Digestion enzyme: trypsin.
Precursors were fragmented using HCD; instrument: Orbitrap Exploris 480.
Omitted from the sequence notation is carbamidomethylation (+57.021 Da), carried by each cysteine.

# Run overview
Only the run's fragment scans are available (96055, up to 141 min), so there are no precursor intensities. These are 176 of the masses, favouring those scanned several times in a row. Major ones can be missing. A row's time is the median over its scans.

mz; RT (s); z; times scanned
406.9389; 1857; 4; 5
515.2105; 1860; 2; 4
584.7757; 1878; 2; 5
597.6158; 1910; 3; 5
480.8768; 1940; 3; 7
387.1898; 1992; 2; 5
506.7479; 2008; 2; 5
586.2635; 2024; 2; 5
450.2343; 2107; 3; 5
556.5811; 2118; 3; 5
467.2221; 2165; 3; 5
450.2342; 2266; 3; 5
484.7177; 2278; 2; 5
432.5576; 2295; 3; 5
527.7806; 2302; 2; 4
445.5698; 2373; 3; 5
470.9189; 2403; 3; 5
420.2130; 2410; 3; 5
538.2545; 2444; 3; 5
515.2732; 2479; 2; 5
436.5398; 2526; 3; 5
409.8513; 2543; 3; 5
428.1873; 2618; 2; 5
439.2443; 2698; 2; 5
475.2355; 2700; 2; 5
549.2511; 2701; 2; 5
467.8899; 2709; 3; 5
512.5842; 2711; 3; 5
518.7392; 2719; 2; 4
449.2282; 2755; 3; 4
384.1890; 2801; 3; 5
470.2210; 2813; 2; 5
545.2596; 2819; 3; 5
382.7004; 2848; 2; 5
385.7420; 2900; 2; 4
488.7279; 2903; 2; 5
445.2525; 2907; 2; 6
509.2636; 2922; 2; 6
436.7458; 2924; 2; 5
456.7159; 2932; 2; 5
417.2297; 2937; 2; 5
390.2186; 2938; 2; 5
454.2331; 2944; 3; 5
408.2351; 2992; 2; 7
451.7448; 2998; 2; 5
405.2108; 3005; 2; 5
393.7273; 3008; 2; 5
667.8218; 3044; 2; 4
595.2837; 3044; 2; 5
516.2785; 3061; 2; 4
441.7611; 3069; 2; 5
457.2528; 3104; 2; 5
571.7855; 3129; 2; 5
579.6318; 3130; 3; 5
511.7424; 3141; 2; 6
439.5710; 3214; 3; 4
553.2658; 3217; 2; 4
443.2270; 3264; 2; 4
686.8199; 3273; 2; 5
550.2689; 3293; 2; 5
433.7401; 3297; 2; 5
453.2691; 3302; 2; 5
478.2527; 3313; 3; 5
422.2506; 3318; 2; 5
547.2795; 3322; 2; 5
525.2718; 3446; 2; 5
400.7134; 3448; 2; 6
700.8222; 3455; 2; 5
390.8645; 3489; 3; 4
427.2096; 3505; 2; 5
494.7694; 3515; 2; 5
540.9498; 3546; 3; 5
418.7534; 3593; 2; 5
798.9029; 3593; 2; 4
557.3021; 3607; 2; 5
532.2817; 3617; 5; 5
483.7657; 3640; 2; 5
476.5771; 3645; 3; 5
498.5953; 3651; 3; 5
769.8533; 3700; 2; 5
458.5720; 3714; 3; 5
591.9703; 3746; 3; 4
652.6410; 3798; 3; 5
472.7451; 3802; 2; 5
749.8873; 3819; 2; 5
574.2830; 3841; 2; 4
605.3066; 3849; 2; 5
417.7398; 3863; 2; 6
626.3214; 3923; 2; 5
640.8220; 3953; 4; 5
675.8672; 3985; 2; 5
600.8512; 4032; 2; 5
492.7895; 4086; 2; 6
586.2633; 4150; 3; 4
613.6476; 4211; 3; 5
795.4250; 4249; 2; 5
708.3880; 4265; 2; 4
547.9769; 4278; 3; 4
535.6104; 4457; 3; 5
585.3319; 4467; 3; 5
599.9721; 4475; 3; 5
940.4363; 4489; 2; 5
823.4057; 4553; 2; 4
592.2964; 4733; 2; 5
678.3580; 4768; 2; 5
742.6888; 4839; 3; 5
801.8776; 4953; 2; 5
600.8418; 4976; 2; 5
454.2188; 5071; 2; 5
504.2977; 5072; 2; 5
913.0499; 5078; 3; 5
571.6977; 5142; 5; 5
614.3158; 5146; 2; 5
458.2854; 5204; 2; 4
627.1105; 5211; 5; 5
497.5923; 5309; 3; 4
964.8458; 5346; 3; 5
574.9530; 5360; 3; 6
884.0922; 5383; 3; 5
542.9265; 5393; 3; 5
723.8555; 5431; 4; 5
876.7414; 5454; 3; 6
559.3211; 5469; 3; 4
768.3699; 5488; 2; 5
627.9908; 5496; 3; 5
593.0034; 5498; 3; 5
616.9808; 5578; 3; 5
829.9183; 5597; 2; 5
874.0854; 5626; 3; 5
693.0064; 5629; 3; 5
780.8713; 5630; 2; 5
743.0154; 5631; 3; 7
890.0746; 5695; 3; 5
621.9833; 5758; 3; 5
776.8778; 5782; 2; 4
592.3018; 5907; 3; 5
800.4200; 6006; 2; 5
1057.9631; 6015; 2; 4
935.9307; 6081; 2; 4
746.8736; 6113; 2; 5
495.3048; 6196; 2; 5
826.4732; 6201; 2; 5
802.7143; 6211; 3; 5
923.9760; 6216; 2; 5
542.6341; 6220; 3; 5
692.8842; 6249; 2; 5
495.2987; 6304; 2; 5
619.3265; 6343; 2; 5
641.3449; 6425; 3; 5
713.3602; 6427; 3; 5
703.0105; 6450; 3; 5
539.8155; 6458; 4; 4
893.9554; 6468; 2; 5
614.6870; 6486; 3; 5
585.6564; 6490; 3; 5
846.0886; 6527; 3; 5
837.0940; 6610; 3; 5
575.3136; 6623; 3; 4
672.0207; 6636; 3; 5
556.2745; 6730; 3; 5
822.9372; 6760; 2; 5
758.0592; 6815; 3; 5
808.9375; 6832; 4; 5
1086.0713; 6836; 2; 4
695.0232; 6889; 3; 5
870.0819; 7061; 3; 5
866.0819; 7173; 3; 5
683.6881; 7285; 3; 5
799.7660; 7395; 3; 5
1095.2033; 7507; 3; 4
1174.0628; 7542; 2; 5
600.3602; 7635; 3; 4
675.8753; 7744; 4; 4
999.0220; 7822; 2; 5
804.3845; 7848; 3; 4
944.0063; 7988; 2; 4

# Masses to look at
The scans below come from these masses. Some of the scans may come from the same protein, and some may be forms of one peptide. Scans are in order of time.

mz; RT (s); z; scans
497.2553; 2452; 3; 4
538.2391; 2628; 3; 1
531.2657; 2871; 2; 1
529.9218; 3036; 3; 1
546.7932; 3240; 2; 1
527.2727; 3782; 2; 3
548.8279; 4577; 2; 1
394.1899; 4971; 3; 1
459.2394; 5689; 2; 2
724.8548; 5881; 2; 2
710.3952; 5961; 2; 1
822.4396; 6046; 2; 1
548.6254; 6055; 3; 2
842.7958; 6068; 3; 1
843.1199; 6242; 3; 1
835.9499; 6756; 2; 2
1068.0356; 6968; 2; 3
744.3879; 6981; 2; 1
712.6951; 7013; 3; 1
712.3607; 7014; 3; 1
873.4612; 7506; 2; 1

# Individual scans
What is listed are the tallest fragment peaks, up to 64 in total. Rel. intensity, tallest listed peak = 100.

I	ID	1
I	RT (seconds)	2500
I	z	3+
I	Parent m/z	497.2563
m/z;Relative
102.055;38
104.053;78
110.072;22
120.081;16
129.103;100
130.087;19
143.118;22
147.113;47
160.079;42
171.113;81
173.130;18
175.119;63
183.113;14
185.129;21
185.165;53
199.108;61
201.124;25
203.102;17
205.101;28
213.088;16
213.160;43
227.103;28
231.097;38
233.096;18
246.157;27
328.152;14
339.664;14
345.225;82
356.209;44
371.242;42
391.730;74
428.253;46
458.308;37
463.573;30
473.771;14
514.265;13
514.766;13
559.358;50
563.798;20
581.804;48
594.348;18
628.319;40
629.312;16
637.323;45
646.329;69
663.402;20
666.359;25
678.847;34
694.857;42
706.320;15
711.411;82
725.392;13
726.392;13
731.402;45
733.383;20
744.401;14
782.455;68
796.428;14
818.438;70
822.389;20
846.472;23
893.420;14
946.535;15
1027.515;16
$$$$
Assigned peaks: 175.119 [y1 +R], 246.157 [y2 +A], 345.225 [y3 +V], 458.308 [y4 +L], 559.358 [y5 +T], 731.402 [y7 +GD], 818.438 [y8 +S], 946.535 [y9 +K], 473.771 [y9²⁺], 581.804 [y11²⁺ +TD], 646.329 [y12²⁺ +E], 694.857 [y13²⁺ +P], 463.573 [y13³⁺], 199.108 [b2 +TP], 328.152 [b3 +E], 637.323 [y12-H2O²⁺], 171.113 [a2], 102.055 [imm(E)]
Leading candidate: TPETDKSGDTLVAR - 99%

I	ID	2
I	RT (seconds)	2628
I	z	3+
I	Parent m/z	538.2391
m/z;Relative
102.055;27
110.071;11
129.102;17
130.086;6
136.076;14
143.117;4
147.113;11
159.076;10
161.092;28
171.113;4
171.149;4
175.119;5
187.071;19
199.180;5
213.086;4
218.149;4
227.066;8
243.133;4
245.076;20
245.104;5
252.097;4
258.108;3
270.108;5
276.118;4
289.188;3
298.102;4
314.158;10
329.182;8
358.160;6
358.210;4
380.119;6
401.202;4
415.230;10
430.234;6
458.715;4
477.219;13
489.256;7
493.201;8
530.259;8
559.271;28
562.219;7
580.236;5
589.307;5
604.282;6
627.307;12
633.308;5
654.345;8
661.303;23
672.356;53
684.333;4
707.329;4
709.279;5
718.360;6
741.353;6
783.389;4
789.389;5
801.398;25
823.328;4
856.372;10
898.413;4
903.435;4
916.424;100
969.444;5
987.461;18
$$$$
Assigned peaks: none made
Leading candidate: no reliable match
A peptide near this m/z would explain some peaks: KAETEIEDAA [z=2] - 161.092 [y2], 276.118 [y3], 329.182 [b3], 559.271 [b5], 672.356 [b6], 801.398 [b7], 916.424 [b8], 987.461 [b9]

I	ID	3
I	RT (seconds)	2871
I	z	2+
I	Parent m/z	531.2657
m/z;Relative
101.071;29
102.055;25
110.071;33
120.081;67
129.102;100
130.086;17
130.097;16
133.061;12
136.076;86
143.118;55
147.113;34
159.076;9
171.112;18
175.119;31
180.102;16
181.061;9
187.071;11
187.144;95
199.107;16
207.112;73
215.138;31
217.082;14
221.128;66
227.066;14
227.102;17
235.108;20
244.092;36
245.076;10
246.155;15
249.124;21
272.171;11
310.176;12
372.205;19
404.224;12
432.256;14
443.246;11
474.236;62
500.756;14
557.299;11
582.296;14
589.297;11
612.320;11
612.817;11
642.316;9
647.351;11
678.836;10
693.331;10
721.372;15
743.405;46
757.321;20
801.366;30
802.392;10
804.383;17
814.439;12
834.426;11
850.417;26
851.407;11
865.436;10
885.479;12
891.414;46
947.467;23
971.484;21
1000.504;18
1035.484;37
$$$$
Assigned peaks: 175.119 [y1 +R], 246.155 [y2 +A], 589.297 [y5 +DLD], 804.383 [y7 +SQ], 891.414 [y8 +S], 171.112 [b2 +GI], 143.118 [a2], 101.071 [imm(Q)]
Leading candidate: GISSQDLDAR - 75%

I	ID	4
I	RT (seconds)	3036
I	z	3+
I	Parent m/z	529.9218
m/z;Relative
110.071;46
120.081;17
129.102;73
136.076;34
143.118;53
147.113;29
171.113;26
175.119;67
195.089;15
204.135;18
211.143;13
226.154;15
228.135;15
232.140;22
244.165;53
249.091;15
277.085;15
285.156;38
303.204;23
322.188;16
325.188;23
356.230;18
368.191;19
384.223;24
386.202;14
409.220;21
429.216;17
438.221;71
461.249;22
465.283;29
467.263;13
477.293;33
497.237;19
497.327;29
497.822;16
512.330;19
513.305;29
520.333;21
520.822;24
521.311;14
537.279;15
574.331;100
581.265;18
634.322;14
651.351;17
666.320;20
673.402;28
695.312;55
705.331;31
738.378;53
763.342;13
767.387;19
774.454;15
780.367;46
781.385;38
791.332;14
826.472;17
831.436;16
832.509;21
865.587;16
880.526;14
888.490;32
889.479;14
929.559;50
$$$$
Assigned peaks: 175.119 [y1 +R], 409.220 [y3 +AY], 537.279 [y4 +Q], 666.320 [y5 +E], 780.367 [y6 +N], 195.089 [b2 +HG], 581.265 [b6], 695.312 [b7 +N], 763.342 [y6-NH3], 438.221 [y7-H2O²⁺], 285.156 [internal LGN], 110.071 [imm(H)], 136.076 [imm(Y)]
Leading candidate: HGESLGNINEQAYR - 90%; or HGESLGNLNEQAYR - 5%
I/L variants: identical fragment masses.

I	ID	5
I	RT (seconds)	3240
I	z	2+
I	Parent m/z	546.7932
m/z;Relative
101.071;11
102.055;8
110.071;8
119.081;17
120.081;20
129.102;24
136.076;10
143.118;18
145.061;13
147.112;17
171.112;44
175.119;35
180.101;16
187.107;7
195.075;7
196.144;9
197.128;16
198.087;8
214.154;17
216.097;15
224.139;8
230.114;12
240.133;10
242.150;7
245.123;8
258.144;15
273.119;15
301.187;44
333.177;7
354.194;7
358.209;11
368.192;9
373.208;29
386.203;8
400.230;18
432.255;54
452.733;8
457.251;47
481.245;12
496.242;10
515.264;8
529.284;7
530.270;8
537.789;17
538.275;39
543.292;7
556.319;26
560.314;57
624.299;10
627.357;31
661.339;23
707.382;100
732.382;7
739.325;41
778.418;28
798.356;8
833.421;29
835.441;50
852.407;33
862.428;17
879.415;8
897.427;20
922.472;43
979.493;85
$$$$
Assigned peaks: 175.119 [y1 +R], 432.255 [y4 +GTV], 560.314 [y5 +Q], 707.382 [y6 +F], 354.194 [y6²⁺], 778.418 [y7 +A], 835.441 [y8 +G], 922.472 [y9 +S], 979.493 [y10 +G], 171.112 [b2 +LG], 258.144 [b3 +S], 386.203 [b5 +GA], 358.209 [y3-NH3], 543.292 [y5-NH3], 452.733 [y9-H2O²⁺], 481.245 [y10-H2O²⁺], 240.133 [b3-H2O], 368.192 [b5-H2O], 515.264 [b6-H2O], 143.118 [a2], 537.789 [precursor-H2O²⁺], 538.275 [precursor-NH3²⁺], 145.061 [internal GS], 198.087 [internal SGA-H2O], 216.097 [internal SGA], 273.119 [internal GSGA], 101.071 [imm(Q)], 120.081 [imm(F)]
Leading candidate: LGSGAFQGTVR - 99%
Probable second peptide in the scan: EKPQEGEVIAVGPGAR [z=3] - 400.230 [y4], 457.251 [y5], 556.319 [y6], 627.357 [y7], 798.356 [b7], 897.427 [b8]

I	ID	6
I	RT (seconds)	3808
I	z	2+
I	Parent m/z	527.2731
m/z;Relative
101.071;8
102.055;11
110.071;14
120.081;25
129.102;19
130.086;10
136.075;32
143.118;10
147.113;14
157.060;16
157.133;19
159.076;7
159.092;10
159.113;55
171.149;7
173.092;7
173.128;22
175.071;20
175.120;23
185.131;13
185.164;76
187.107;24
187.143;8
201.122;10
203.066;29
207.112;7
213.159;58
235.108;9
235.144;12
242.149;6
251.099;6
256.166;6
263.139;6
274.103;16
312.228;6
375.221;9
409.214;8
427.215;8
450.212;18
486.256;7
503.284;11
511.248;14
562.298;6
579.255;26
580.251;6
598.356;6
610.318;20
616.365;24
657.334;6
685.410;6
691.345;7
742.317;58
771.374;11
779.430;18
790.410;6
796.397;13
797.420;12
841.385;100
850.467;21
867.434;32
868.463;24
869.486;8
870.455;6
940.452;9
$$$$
Assigned peaks: 147.113 [y1 +K], 375.221 [y3 +LD], 503.284 [y4 +Q], 616.365 [y5 +L], 779.430 [y6 +Y], 850.467 [y7 +A], 203.066 [b2 +SD], 274.103 [b3 +A], 129.102 [y1-H2O], 130.086 [y1-NH3], 486.256 [y4-NH3], 598.356 [y5-H2O], 175.071 [a2], 101.071 [imm(Q)], 136.075 [imm(Y)]
Leading candidate: SDAYLQLDK picked at isotope +1 - 90%
Probable second peptide in the scan: LVVYEGMSR [z=2] - 175.120 [y1], 213.159 [b2], 312.228 [b3], 450.212 [y4], 579.255 [y5], 742.317 [y6], 841.385 [y7], 940.452 [y8]

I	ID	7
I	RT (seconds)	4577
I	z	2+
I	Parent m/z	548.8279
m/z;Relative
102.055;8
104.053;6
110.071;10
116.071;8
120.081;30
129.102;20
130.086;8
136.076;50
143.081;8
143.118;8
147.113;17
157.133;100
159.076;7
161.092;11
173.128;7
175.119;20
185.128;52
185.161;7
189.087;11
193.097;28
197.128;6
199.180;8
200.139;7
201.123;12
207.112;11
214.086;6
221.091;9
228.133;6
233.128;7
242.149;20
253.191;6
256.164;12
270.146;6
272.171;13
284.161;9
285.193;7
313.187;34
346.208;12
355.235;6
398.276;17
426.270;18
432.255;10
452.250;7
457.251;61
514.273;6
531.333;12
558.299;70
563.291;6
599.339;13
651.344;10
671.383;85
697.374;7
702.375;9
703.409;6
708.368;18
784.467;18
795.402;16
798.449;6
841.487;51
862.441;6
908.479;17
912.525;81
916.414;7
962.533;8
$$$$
Assigned peaks: 175.119 [y1 +R], 457.251 [y5], 558.299 [y6 +T], 671.383 [y7 +L], 784.467 [y8 +L], 841.487 [y9 +G], 912.525 [y10 +A], 185.128 [b2 +AI], 256.164 [b3 +A], 313.187 [b4 +G], 426.270 [b5 +L], 157.133 [a2], 285.193 [a4], 398.276 [a5], 242.149 [internal IAG], 270.146 [internal TPA], 355.235 [internal IAGL]
Leading candidate: AIAGLLTPAGGR - 99%

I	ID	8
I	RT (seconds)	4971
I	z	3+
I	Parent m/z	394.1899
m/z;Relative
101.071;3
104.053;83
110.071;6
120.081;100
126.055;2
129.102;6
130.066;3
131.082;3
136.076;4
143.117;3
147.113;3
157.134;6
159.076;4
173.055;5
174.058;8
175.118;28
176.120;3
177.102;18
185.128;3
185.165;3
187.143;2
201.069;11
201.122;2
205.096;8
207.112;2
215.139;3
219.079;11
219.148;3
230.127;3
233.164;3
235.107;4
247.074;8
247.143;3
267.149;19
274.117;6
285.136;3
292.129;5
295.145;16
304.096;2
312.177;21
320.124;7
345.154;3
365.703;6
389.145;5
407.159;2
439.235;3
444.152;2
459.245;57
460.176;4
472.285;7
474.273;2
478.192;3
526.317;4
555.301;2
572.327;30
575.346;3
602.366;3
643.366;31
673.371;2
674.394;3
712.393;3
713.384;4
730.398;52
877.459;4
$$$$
Assigned peaks: 175.118 [y1 +R], 312.177 [y2 +H], 459.245 [y3 +F], 230.127 [y3²⁺], 572.327 [y4 +I], 643.366 [y5 +A], 730.398 [y6 +S], 365.703 [y6²⁺], 877.459 [y7 +F], 439.235 [y7²⁺], 247.074 [b2 +MD], 304.096 [b3 +G], 555.301 [y4-NH3], 712.393 [y6-H2O], 219.079 [a2], 131.082 [internal SA-CO], 157.134 [internal AI-CO], 159.076 [internal SA], 173.055 [internal DG], 177.102 [internal GF-CO], 185.128 [internal AI], 205.096 [internal GF], 207.112 [internal FS-CO], 235.107 [internal FS], 274.117 [internal GFS-H2O], 285.136 [internal FH], 292.129 [internal GFS], 320.124 [internal DGF], 104.053 [imm(M)], 110.071 [imm(H)], 120.081 [imm(F)], 176.120 [y1 isotope]
Leading candidate: MDGFSAIFHR - 99%

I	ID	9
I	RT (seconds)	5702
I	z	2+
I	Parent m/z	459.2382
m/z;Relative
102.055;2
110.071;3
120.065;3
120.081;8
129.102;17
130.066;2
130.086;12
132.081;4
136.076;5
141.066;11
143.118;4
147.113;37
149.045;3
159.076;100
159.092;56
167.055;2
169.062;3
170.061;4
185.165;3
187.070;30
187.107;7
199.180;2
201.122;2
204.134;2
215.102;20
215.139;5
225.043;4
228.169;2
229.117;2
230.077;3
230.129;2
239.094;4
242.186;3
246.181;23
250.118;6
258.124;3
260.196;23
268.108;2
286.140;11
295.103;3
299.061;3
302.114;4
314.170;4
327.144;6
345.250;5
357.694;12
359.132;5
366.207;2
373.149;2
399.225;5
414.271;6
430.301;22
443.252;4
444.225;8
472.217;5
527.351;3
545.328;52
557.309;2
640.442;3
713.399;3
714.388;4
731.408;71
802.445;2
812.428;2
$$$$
Assigned peaks: 147.113 [y1 +K], 260.196 [y2 +L], 430.301 [y4 +GI], 545.328 [y5 +D], 731.408 [y6 +W], 366.207 [y6²⁺], 802.445 [y7 +A], 187.070 [b2 +DA], 373.149 [b3 +W], 129.102 [y1-H2O], 130.086 [y1-NH3], 242.186 [y2-H2O], 713.399 [y6-H2O], 714.388 [y6-NH3], 357.694 [y6-NH3²⁺], 169.062 [b2-H2O], 159.076 [a2], 230.129 [internal AW-CO], 258.124 [internal AW], 286.140 [internal DGI], 302.114 [internal WD], 359.132 [internal WDG], 399.225 [internal DGIL], 472.217 [internal WDGI], 159.092 [imm(W)]
Leading candidate: DAWDGILK - 99%

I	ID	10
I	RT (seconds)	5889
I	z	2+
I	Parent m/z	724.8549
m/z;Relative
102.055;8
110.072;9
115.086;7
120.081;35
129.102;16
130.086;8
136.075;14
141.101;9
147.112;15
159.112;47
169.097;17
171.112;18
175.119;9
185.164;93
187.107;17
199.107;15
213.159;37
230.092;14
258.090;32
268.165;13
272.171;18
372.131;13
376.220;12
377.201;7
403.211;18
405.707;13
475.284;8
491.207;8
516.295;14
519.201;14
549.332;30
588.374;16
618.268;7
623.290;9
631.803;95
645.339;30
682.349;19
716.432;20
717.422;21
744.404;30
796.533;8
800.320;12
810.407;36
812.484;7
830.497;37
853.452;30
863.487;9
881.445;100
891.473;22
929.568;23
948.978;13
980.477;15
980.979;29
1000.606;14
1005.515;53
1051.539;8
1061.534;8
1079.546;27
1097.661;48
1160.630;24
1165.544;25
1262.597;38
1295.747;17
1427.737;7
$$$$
Assigned peaks: 175.119 [y1 +R], 272.171 [y2 +P], 403.211 [y3 +M], 516.295 [y4 +I], 645.339 [y5 +E], 744.404 [y6 +V], 891.473 [y7 +F], 1005.515 [y8 +N], 1165.544 [y9 +C], 1262.597 [y10 +P], 631.803 [y10²⁺], 187.107 [b2 +SV], 623.290 [y10-NH3²⁺], 169.097 [b2-H2O], 159.112 [a2], 372.131 [internal PCN], 519.201 [internal PCNF], 618.268 [internal PCNFV], 102.055 [imm(E)], 120.081 [imm(F)]
Leading candidate: SVPCNFVEIMPR - 99%
Probable second peptide in the scan: VLSDM[+15.9949]AIHEPEAFGALVSAAK [z=3] - 147.112 [y1], 213.159 [b2], 376.220 [y4], 475.284 [y5], 588.374 [y6], 716.432 [y8], 1160.630 [y12]

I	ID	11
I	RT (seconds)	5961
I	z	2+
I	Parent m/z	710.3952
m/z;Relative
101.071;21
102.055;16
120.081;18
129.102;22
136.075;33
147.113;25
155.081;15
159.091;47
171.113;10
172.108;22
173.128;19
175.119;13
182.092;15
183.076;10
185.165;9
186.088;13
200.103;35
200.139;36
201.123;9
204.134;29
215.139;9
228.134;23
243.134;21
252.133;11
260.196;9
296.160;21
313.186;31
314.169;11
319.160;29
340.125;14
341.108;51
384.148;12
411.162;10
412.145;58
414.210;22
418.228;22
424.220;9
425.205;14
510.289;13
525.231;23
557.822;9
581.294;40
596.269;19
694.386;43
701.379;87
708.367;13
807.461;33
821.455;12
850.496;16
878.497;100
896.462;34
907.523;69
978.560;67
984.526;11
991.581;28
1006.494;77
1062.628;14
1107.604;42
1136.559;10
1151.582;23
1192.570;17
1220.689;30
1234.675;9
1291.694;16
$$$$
Assigned peaks: 147.113 [y1 +K], 260.196 [y2 +L], 510.289 [y4 +SY], 850.496 [y8], 907.523 [y9 +G], 978.560 [y10 +A], 1107.604 [y11 +E], 1220.689 [y12 +L], 200.103 [b2 +QA], 313.186 [b3 +L], 129.102 [y1-H2O], 182.092 [b2-H2O], 183.076 [b2-NH3], 296.160 [b3-NH3], 424.220 [b4-H2O], 425.205 [b4-NH3], 708.367 [b8-H2O], 821.455 [b9-H2O], 101.071 [a1], 172.108 [a2], 314.169 [internal ALE], 102.055 [imm(E)], 136.075 [imm(Y)]
Leading candidate: QALEAGGVIASYLK - 99%
Probable second peptide in the scan: QGGDAIALLYVDGK [z=2] - 186.088 [b2], 204.134 [y2], 319.160 [y3], 418.228 [y4], 581.294 [y5], 807.461 [y7], 878.497 [y8], 991.581 [y9], 1291.694 [y13]

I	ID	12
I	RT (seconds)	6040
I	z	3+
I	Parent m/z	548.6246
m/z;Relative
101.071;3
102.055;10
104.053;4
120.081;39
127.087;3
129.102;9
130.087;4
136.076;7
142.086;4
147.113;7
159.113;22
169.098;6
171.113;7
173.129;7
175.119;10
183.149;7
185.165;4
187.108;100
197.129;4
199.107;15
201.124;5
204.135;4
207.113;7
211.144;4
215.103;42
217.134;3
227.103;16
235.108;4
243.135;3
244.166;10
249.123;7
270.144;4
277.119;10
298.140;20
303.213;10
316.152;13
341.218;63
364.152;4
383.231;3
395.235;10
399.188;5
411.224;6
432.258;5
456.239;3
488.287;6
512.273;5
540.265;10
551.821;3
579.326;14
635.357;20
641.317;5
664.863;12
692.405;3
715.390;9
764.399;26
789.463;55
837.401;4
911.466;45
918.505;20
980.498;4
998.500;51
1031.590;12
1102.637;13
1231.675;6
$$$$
Assigned peaks: 175.119 [y1 +R], 303.213 [y2 +K], 432.258 [y3 +E], 579.326 [y4 +F], 692.405 [y5 +L], 789.463 [y6 +P], 395.235 [y6²⁺], 918.505 [y7 +E], 1031.590 [y8 +L], 1102.637 [y9 +A], 551.821 [y9²⁺], 1231.675 [y10 +E], 664.863 [y11²⁺ +P], 715.390 [y12²⁺ +T], 215.103 [b2 +DV], 316.152 [b3 +T], 298.140 [b3-H2O], 837.401 [b8-H2O], 187.108 [a2], 171.113 [internal TP-CO], 173.129 [internal VT-CO], 183.149 [internal PL-CO], 199.107 [internal TP], 201.124 [internal VT], 211.144 [internal PL], 227.103 [internal PE], 243.135 [internal LE], 249.123 [internal FE-CO], 277.119 [internal FE], 399.188 [internal TPEA], 411.224 [internal PEAL], 540.265 [internal PEALE], 102.055 [imm(E)], 120.081 [imm(F)]
Leading candidate: DVTPEALEPLFEKR - 99%
Probable second peptide in the scan: VSFEFFPPK [z=2] - 147.113 [y1], 244.166 [y2], 341.218 [y3], 488.287 [y4], 635.357 [y5], 764.399 [y6], 911.466 [y7], 998.500 [y8]

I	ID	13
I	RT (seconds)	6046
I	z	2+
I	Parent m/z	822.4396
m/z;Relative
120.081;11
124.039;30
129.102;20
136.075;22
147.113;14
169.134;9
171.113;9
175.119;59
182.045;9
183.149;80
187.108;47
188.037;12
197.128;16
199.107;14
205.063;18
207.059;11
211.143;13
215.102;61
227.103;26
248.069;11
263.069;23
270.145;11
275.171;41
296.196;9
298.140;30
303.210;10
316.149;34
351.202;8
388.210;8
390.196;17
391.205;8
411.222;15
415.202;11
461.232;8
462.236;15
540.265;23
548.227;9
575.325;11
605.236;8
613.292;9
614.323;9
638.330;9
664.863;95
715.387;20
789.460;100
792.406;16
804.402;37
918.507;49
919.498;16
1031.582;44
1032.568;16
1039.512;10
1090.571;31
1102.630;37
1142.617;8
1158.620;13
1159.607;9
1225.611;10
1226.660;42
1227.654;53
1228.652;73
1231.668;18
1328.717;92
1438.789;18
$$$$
The same neutral mass as scan 12, at another charge and at about the same time. The peaks in common include scan 12's y2, y6, y7, y8, y9, y10, y11²⁺ and y12²⁺.
Assigned peaks: 175.119 [y1 +R], 303.210 [y2 +K], 789.460 [y6], 918.507 [y7 +E], 1031.582 [y8 +L], 1102.630 [y9 +A], 1231.668 [y10 +E], 1328.717 [y11 +P], 664.863 [y11²⁺], 715.387 [y12²⁺ +T], 215.102 [b2 +DV], 316.149 [b3 +T], 298.140 [b3-H2O], 187.108 [a2], 171.113 [internal TP-CO], 183.149 [internal PL-CO], 199.107 [internal TP], 211.143 [internal PL], 227.103 [internal PE], 411.222 [internal PEAL], 540.265 [internal PEALE], 120.081 [imm(F)]
Leading candidate: DVTPEALEPLFEKR - 99%

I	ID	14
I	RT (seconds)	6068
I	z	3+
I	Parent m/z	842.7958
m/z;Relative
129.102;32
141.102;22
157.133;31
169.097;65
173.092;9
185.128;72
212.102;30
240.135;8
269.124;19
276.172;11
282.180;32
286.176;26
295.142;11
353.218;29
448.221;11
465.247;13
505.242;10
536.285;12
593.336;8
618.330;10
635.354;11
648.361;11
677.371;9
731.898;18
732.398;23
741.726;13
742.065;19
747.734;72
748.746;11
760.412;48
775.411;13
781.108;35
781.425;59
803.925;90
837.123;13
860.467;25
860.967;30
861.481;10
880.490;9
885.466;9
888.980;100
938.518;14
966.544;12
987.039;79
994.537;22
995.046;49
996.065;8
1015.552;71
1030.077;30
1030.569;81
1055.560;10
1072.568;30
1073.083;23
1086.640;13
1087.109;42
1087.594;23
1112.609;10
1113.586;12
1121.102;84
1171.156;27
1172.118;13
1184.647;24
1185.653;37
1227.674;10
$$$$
Assigned peaks: 731.898 [y14²⁺], 760.412 [y15²⁺ +G], 803.925 [y16²⁺ +S], 860.467 [y17²⁺ +L], 888.980 [y18²⁺ +G], 938.518 [y19²⁺ +V], 987.039 [y20²⁺ +P], 1015.552 [y21²⁺ +G], 1072.568 [y22²⁺ +N], 1121.102 [y23²⁺ +P], 747.734 [y23³⁺], 185.128 [b2 +LA], 286.176 [b3 +T], 536.285 [b6-H2O], 732.398 [b8-H2O], 157.133 [a2], 837.123 [precursor-NH3³⁺], 141.102 [internal PA-CO], 169.097 [internal PA], 173.092 [internal AT], 212.102 [internal PN], 269.124 [internal PNG], 465.247 [internal PNGPV], 860.967 [y17²⁺ isotope]
Leading candidate: LATPNGPVGLSGPAPEAAAGLAWRPR - 90%
Probable second peptide in the scan: LAPAIAGGNTVVFKPSEQTPLTALK [z=3] - 282.180 [b3], 353.218 [b4], 1087.594 [y10], 1184.647 [y11]

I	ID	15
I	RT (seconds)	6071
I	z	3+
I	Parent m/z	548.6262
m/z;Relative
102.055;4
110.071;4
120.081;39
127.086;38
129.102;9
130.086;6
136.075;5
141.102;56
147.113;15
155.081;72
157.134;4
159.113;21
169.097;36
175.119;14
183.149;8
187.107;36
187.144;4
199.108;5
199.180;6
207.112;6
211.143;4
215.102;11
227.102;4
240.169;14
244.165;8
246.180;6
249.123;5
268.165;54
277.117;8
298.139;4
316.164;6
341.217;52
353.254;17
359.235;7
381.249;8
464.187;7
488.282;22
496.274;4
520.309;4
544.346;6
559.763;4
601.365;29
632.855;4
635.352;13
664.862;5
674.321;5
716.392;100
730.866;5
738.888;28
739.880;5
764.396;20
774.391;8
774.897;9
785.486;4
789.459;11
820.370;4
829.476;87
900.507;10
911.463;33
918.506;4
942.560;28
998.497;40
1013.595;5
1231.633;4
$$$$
Same precursor as scan 12. Recurring here: that scan's b2, y1, y6, y7 and y11²⁺.
Assigned peaks: 175.119 [y1 +R], 789.459 [y6], 918.506 [y7 +E], 664.862 [y11²⁺], 215.102 [b2 +DV], 298.139 [b3-H2O], 187.107 [a2], 102.055 [imm(E)], 120.081 [imm(F)]
Leading candidate: DVTPEALEPLFEKR - 90%
Probable second peptide in the scan: GPLLDLEAIR [z=2] - 155.081 [b2], 268.165 [b3], 381.249 [b4], 488.282 [y4], 496.274 [b5], 601.365 [y5], 716.392 [y6], 829.476 [y7], 942.560 [y8]

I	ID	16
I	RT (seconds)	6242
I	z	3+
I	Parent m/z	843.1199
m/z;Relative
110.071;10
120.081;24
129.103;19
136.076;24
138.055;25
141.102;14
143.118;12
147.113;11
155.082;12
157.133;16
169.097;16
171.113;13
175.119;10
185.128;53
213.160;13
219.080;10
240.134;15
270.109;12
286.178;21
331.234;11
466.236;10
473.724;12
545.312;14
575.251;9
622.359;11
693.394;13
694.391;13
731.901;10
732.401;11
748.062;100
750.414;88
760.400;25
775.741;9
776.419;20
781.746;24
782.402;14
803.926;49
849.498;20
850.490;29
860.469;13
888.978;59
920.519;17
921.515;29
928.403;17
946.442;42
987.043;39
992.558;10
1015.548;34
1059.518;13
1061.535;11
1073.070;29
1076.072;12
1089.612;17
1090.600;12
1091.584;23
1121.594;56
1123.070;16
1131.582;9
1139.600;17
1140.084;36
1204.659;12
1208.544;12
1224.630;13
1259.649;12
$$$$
Compared with scan 14, the neutral mass is about 0.97 Da heavier. Shared peaks include that scan's b3, y14²⁺, y15²⁺, y16²⁺, y17²⁺, y18²⁺, y20²⁺ and y21²⁺. Moved by the same mass, divided by the ion's charge: scan 14's y22²⁺ to 1073.070, y23²⁺ to 1121.594, y23³⁺ to 748.062.
Assigned peaks: 175.119 [y1 +R], 731.901 [y14²⁺], 760.400 [y15²⁺ +G], 803.926 [y16²⁺ +S], 860.469 [y17²⁺ +L], 888.978 [y18²⁺ +G], 987.043 [y20²⁺ +PV], 1015.548 [y21²⁺ +G], 1073.070 [y22²⁺ +N[+0.9840]], 1121.594 [y23²⁺ +P], 748.062 [y23³⁺], 781.746 [y24³⁺ +T], 185.128 [b2 +LA], 286.178 [b3 +T], 921.515 [b10], 157.133 [a2], 270.109 [internal PN[+0.9840]G], 732.401 [y14²⁺ isotope]
Leading candidate: LATPN[+0.9840]GPVGLSGPAPEAAAGLAWRPR - 90%

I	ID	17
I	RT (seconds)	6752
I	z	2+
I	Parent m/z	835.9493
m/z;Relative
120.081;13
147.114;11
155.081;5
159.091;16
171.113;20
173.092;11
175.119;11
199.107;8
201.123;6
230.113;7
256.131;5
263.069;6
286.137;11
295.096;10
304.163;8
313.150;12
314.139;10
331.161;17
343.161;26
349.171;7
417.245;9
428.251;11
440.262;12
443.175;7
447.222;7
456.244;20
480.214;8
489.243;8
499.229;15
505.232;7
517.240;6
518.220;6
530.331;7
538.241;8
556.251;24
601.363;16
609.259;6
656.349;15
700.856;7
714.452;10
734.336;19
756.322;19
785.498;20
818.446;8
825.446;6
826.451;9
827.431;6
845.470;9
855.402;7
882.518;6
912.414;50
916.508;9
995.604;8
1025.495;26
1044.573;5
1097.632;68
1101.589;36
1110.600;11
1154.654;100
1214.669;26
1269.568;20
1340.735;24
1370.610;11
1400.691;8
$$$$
Assigned peaks: none made
Leading candidate: unidentified
A peptide near this m/z would explain some peaks: FGPTDEIGVFEMSDK [z=2] - 147.114 [y1], 349.171 [y3], 480.214 [y4], 609.259 [y5], 756.322 [y6], 912.414 [y8], 1025.495 [y9], 1269.568 [y11], 1370.610 [y12]

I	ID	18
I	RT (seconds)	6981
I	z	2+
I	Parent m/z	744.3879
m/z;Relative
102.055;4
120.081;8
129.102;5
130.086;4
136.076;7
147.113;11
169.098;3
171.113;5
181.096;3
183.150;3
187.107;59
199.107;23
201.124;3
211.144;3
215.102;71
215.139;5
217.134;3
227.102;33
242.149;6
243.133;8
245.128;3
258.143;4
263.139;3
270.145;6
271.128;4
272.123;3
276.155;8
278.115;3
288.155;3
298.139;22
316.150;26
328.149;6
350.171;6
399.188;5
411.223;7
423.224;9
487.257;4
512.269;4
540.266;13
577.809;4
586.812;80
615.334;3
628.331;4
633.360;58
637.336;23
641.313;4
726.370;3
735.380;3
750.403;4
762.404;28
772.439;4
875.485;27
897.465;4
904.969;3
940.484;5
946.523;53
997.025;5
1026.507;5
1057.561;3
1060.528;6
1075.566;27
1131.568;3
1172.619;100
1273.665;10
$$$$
Relative to scan 12, the neutral mass is about 156.09 Da lighter. The peaks in common include scan 12's b2 and b3. Moved by the same mass, divided by the ion's charge: that scan's y6 to 633.360 (y5 here), y7 to 762.404 (y6 here), y8 to 875.485 (y7 here), y10 to 1075.566 (y9 here), y11²⁺ to 586.812 (y10²⁺ here).
Assigned peaks: 147.113 [y1 +K], 276.155 [y2 +E], 423.224 [y3 +F], 633.360 [y5 +PL], 762.404 [y6 +E], 875.485 [y7 +L], 946.523 [y8 +A], 1075.566 [y9 +E], 1172.619 [y10 +P], 586.812 [y10²⁺], 1273.665 [y11 +T], 637.336 [y11²⁺], 215.102 [b2 +DV], 316.150 [b3 +T], 726.370 [b7], 129.102 [y1-H2O], 130.086 [y1-NH3], 258.143 [y2-H2O], 1057.561 [y9-H2O], 577.809 [y10-H2O²⁺], 628.331 [y11-H2O²⁺], 298.139 [b3-H2O], 187.107 [a2], 288.155 [a3], 735.380 [precursor-H2O²⁺], 171.113 [internal TP-CO], 181.096 [internal TP-H2O], 183.150 [internal PL-CO], 199.107 [internal TP], 201.124 [internal VT], 211.144 [internal PL], 215.139 [internal LE-CO], 227.102 [internal PE], 243.133 [internal LE], 328.149 [internal TPE], 399.188 [internal TPEA], 411.223 [internal PEAL], 487.257 [internal EPLF], 540.266 [internal PEALE], 102.055 [imm(E)], 120.081 [imm(F)]
Leading candidate: DVTPEALEPLFEK - 99%

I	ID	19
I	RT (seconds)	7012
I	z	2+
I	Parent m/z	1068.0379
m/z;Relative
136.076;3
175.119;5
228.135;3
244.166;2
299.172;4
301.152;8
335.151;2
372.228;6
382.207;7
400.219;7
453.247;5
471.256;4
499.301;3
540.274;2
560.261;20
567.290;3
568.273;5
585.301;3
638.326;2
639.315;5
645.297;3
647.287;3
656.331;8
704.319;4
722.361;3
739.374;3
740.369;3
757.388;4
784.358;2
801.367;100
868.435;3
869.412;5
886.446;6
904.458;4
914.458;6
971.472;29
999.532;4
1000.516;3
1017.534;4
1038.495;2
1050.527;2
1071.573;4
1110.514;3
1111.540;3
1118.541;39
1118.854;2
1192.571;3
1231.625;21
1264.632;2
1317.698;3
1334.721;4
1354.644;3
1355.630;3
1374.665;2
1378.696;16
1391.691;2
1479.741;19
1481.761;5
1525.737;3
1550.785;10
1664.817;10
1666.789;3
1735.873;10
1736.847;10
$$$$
Assigned peaks: 175.119 [y1 +R], 335.151 [y2 +C], 560.261 [y5 +PGA], 647.287 [y6 +S], 704.319 [y7 +G], 801.367 [y8 +P], 914.458 [y9 +L], 971.472 [y10 +G], 1118.541 [y11 +F], 1231.625 [y12 +I], 1378.696 [y13 +F], 1479.741 [y14 +T], 740.369 [y14²⁺], 1550.785 [y15 +A], 1664.817 [y16 +N], 1735.873 [y17 +A], 868.435 [y17²⁺], 301.152 [b4], 400.219 [b5 +V], 471.256 [b6 +A], 585.301 [b7 +N], 656.331 [b8 +A], 757.388 [b9 +T], 904.458 [b10 +F], 1017.534 [b11 +I], 1334.721 [b14 +FGL], 382.207 [b5-H2O], 453.247 [b6-H2O], 567.290 [b7-H2O], 568.273 [b7-NH3], 638.326 [b8-H2O], 639.315 [b8-NH3], 739.374 [b9-H2O], 886.446 [b10-H2O], 999.532 [b11-H2O], 1000.516 [b11-NH3], 1317.698 [b14-NH3], 228.135 [internal AGV], 299.172 [internal AGVA]
Leading candidate: ATAGVANATFIFGLPGSPGACR - 99%

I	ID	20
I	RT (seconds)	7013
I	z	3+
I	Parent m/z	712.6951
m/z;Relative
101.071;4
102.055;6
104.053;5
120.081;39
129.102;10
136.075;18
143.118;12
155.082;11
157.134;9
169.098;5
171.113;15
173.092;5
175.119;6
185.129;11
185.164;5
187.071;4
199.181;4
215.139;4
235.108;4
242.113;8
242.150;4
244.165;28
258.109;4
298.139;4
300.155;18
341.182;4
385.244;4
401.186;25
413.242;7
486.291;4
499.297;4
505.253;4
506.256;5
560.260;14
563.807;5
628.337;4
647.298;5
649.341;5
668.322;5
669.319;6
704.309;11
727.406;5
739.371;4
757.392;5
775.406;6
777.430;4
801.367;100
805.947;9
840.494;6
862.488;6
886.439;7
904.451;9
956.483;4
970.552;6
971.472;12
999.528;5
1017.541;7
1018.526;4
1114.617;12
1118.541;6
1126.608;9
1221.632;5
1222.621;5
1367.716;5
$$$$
Assigned peaks: 175.119 [y1 +R], 560.260 [y5], 647.298 [y6 +S], 704.309 [y7 +G], 801.367 [y8 +P], 401.186 [y8²⁺], 971.472 [y10 +GL], 1118.541 [y11 +F], 173.092 [b2 +AT], 757.392 [b9], 904.451 [b10 +F], 1017.541 [b11 +I], 1221.632 [b13 +FG], 155.082 [b2-H2O], 739.371 [b9-H2O], 886.439 [b10-H2O], 999.528 [b11-H2O], 143.118 [internal VA-CO], 171.113 [internal VA], 242.113 [internal PGS], 120.081 [imm(F)]
Leading candidate: ATAGVANATFIFGLPGSPGACR picked at isotope +1 - 99%

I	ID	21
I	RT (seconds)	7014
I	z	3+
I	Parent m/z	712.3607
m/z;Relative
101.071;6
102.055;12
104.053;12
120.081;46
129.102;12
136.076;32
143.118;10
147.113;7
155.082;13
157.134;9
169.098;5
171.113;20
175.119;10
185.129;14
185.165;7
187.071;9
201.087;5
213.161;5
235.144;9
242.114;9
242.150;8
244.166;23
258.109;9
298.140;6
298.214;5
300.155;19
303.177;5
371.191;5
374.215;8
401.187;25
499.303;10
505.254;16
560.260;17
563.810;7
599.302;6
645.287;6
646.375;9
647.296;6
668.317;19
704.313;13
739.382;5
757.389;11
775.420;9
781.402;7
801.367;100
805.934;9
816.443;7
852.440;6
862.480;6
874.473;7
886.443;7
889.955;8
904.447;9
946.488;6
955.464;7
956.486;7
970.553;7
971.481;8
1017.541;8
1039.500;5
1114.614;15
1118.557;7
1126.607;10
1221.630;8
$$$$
The same neutral mass as scan 19, at another charge and at about the same time. Recurring here: scan 19's b11, y1, y5, y6, y7, y8, y10 and y11.
Assigned peaks: 175.119 [y1 +R], 560.260 [y5], 647.296 [y6 +S], 704.313 [y7 +G], 801.367 [y8 +P], 401.187 [y8²⁺], 971.481 [y10 +GL], 1118.557 [y11 +F], 946.488 [y19²⁺], 757.389 [b9], 904.447 [b10 +F], 1017.541 [b11 +I], 1221.630 [b13 +FG], 155.082 [b2-H2O], 739.382 [b9-H2O], 886.443 [b10-H2O], 242.114 [internal PGS], 120.081 [imm(F)]
Leading candidate: ATAGVANATFIFGLPGSPGACR - 99%

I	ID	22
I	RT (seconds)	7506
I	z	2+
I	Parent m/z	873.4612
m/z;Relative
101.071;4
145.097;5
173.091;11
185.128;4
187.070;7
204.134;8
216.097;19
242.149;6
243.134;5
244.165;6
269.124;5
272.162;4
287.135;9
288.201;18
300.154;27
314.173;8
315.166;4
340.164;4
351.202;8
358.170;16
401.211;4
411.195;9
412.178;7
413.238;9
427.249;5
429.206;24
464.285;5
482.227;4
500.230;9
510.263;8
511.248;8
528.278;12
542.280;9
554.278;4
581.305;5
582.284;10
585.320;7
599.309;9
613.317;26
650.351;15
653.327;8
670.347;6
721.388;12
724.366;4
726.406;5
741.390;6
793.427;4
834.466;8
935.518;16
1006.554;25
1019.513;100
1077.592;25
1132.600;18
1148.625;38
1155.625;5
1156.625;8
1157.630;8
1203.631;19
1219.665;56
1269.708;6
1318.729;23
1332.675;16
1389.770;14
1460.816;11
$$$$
Assigned peaks: 288.201 [y2 +IR], 1019.513 [y9], 510.263 [y9²⁺], 1132.600 [y10 +L], 1203.631 [y11 +A], 1332.675 [y12 +E], 187.070 [b2 +DA], 300.154 [b3 +L], 413.238 [b4 +L], 542.280 [b5 +E], 613.317 [b6 +A], 726.406 [b7 +L], 272.162 [a3], 585.320 [a6]
Leading candidate: DALLEALPESFVGDIR picked at isotope +1 - 99%

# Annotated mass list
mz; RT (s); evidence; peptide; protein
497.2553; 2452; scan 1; TPETDKSGDTLVAR; moaB
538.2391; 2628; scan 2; no label; -
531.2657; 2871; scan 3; GISSQDLDAR (uncertain); ATP-binding component of ABC transporter (Q1MCG0), if the peptide is right
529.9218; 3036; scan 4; HGESLGNINEQAYR; Phosphoglycerate mutase family protein (Q1MFX0)
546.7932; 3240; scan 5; LGSGAFQGTVR; ATP-binding component of ABC transporter (Q1MCG0)
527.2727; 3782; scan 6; SDAYLQLDK picked at isotope +1; ATP-binding component of ABC transporter (Q1MCG0)
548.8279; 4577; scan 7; AIAGLLTPAGGR; ATP-binding component of ABC transporter (Q1MCG0)
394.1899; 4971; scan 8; MDGFSAIFHR; moaB
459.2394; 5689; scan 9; DAWDGILK; moaB
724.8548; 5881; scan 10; SVPCNFVEIMPR; moaB
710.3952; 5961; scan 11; QALEAGGVIASYLK; Phosphoglycerate mutase family protein (Q1MFX0)
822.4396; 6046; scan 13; DVTPEALEPLFEKR; moaB
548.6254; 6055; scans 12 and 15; DVTPEALEPLFEKR; moaB
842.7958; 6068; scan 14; LATPNGPVGLSGPAPEAAAGLAWRPR; ATP-binding component of ABC transporter (Q1MCG0)
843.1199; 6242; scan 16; LATPN[+0.9840]GPVGLSGPAPEAAAGLAWRPR; ATP-binding component of ABC transporter (Q1MCG0)
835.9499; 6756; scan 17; no label; -
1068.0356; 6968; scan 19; ATAGVANATFIFGLPGSPGACR; moaB
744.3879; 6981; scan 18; DVTPEALEPLFEK; moaB
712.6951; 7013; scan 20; ATAGVANATFIFGLPGSPGACR picked at isotope +1; moaB
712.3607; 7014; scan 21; ATAGVANATFIFGLPGSPGACR; moaB
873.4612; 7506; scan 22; DALLEALPESFVGDIR picked at isotope +1; Phosphoglycerate mutase family protein (Q1MFX0)

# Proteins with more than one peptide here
- Scans 1, 8, 9, 10, 12, 13, 15, 18, 19, 20 and 21: 7 peptides of Molybdenum cofactor biosynthesis protein B (moaB, Q1MKS3, Rhizobium johnstonii). These scans cover residues 25-38, 87-110, 125-154 and 161-172 of its 183 residues.
- Scans 4, 11 and 22: 3 peptides of Phosphoglycerate mutase family protein (RL2665, Q1MFX0, Rhizobium johnstonii). These scans cover residues 8-21, 37-50 and 75-90 of its 249 residues.
- Scans 5, 6, 7, 14 and 16: 4 peptides of ATP-binding component of ABC transporter (RL3881, Q1MCG0, Rhizobium johnstonii). These scans cover residues 2-10, 50-61, 249-274 and 278-288 of its 341 residues. Scan 3 may belong here too.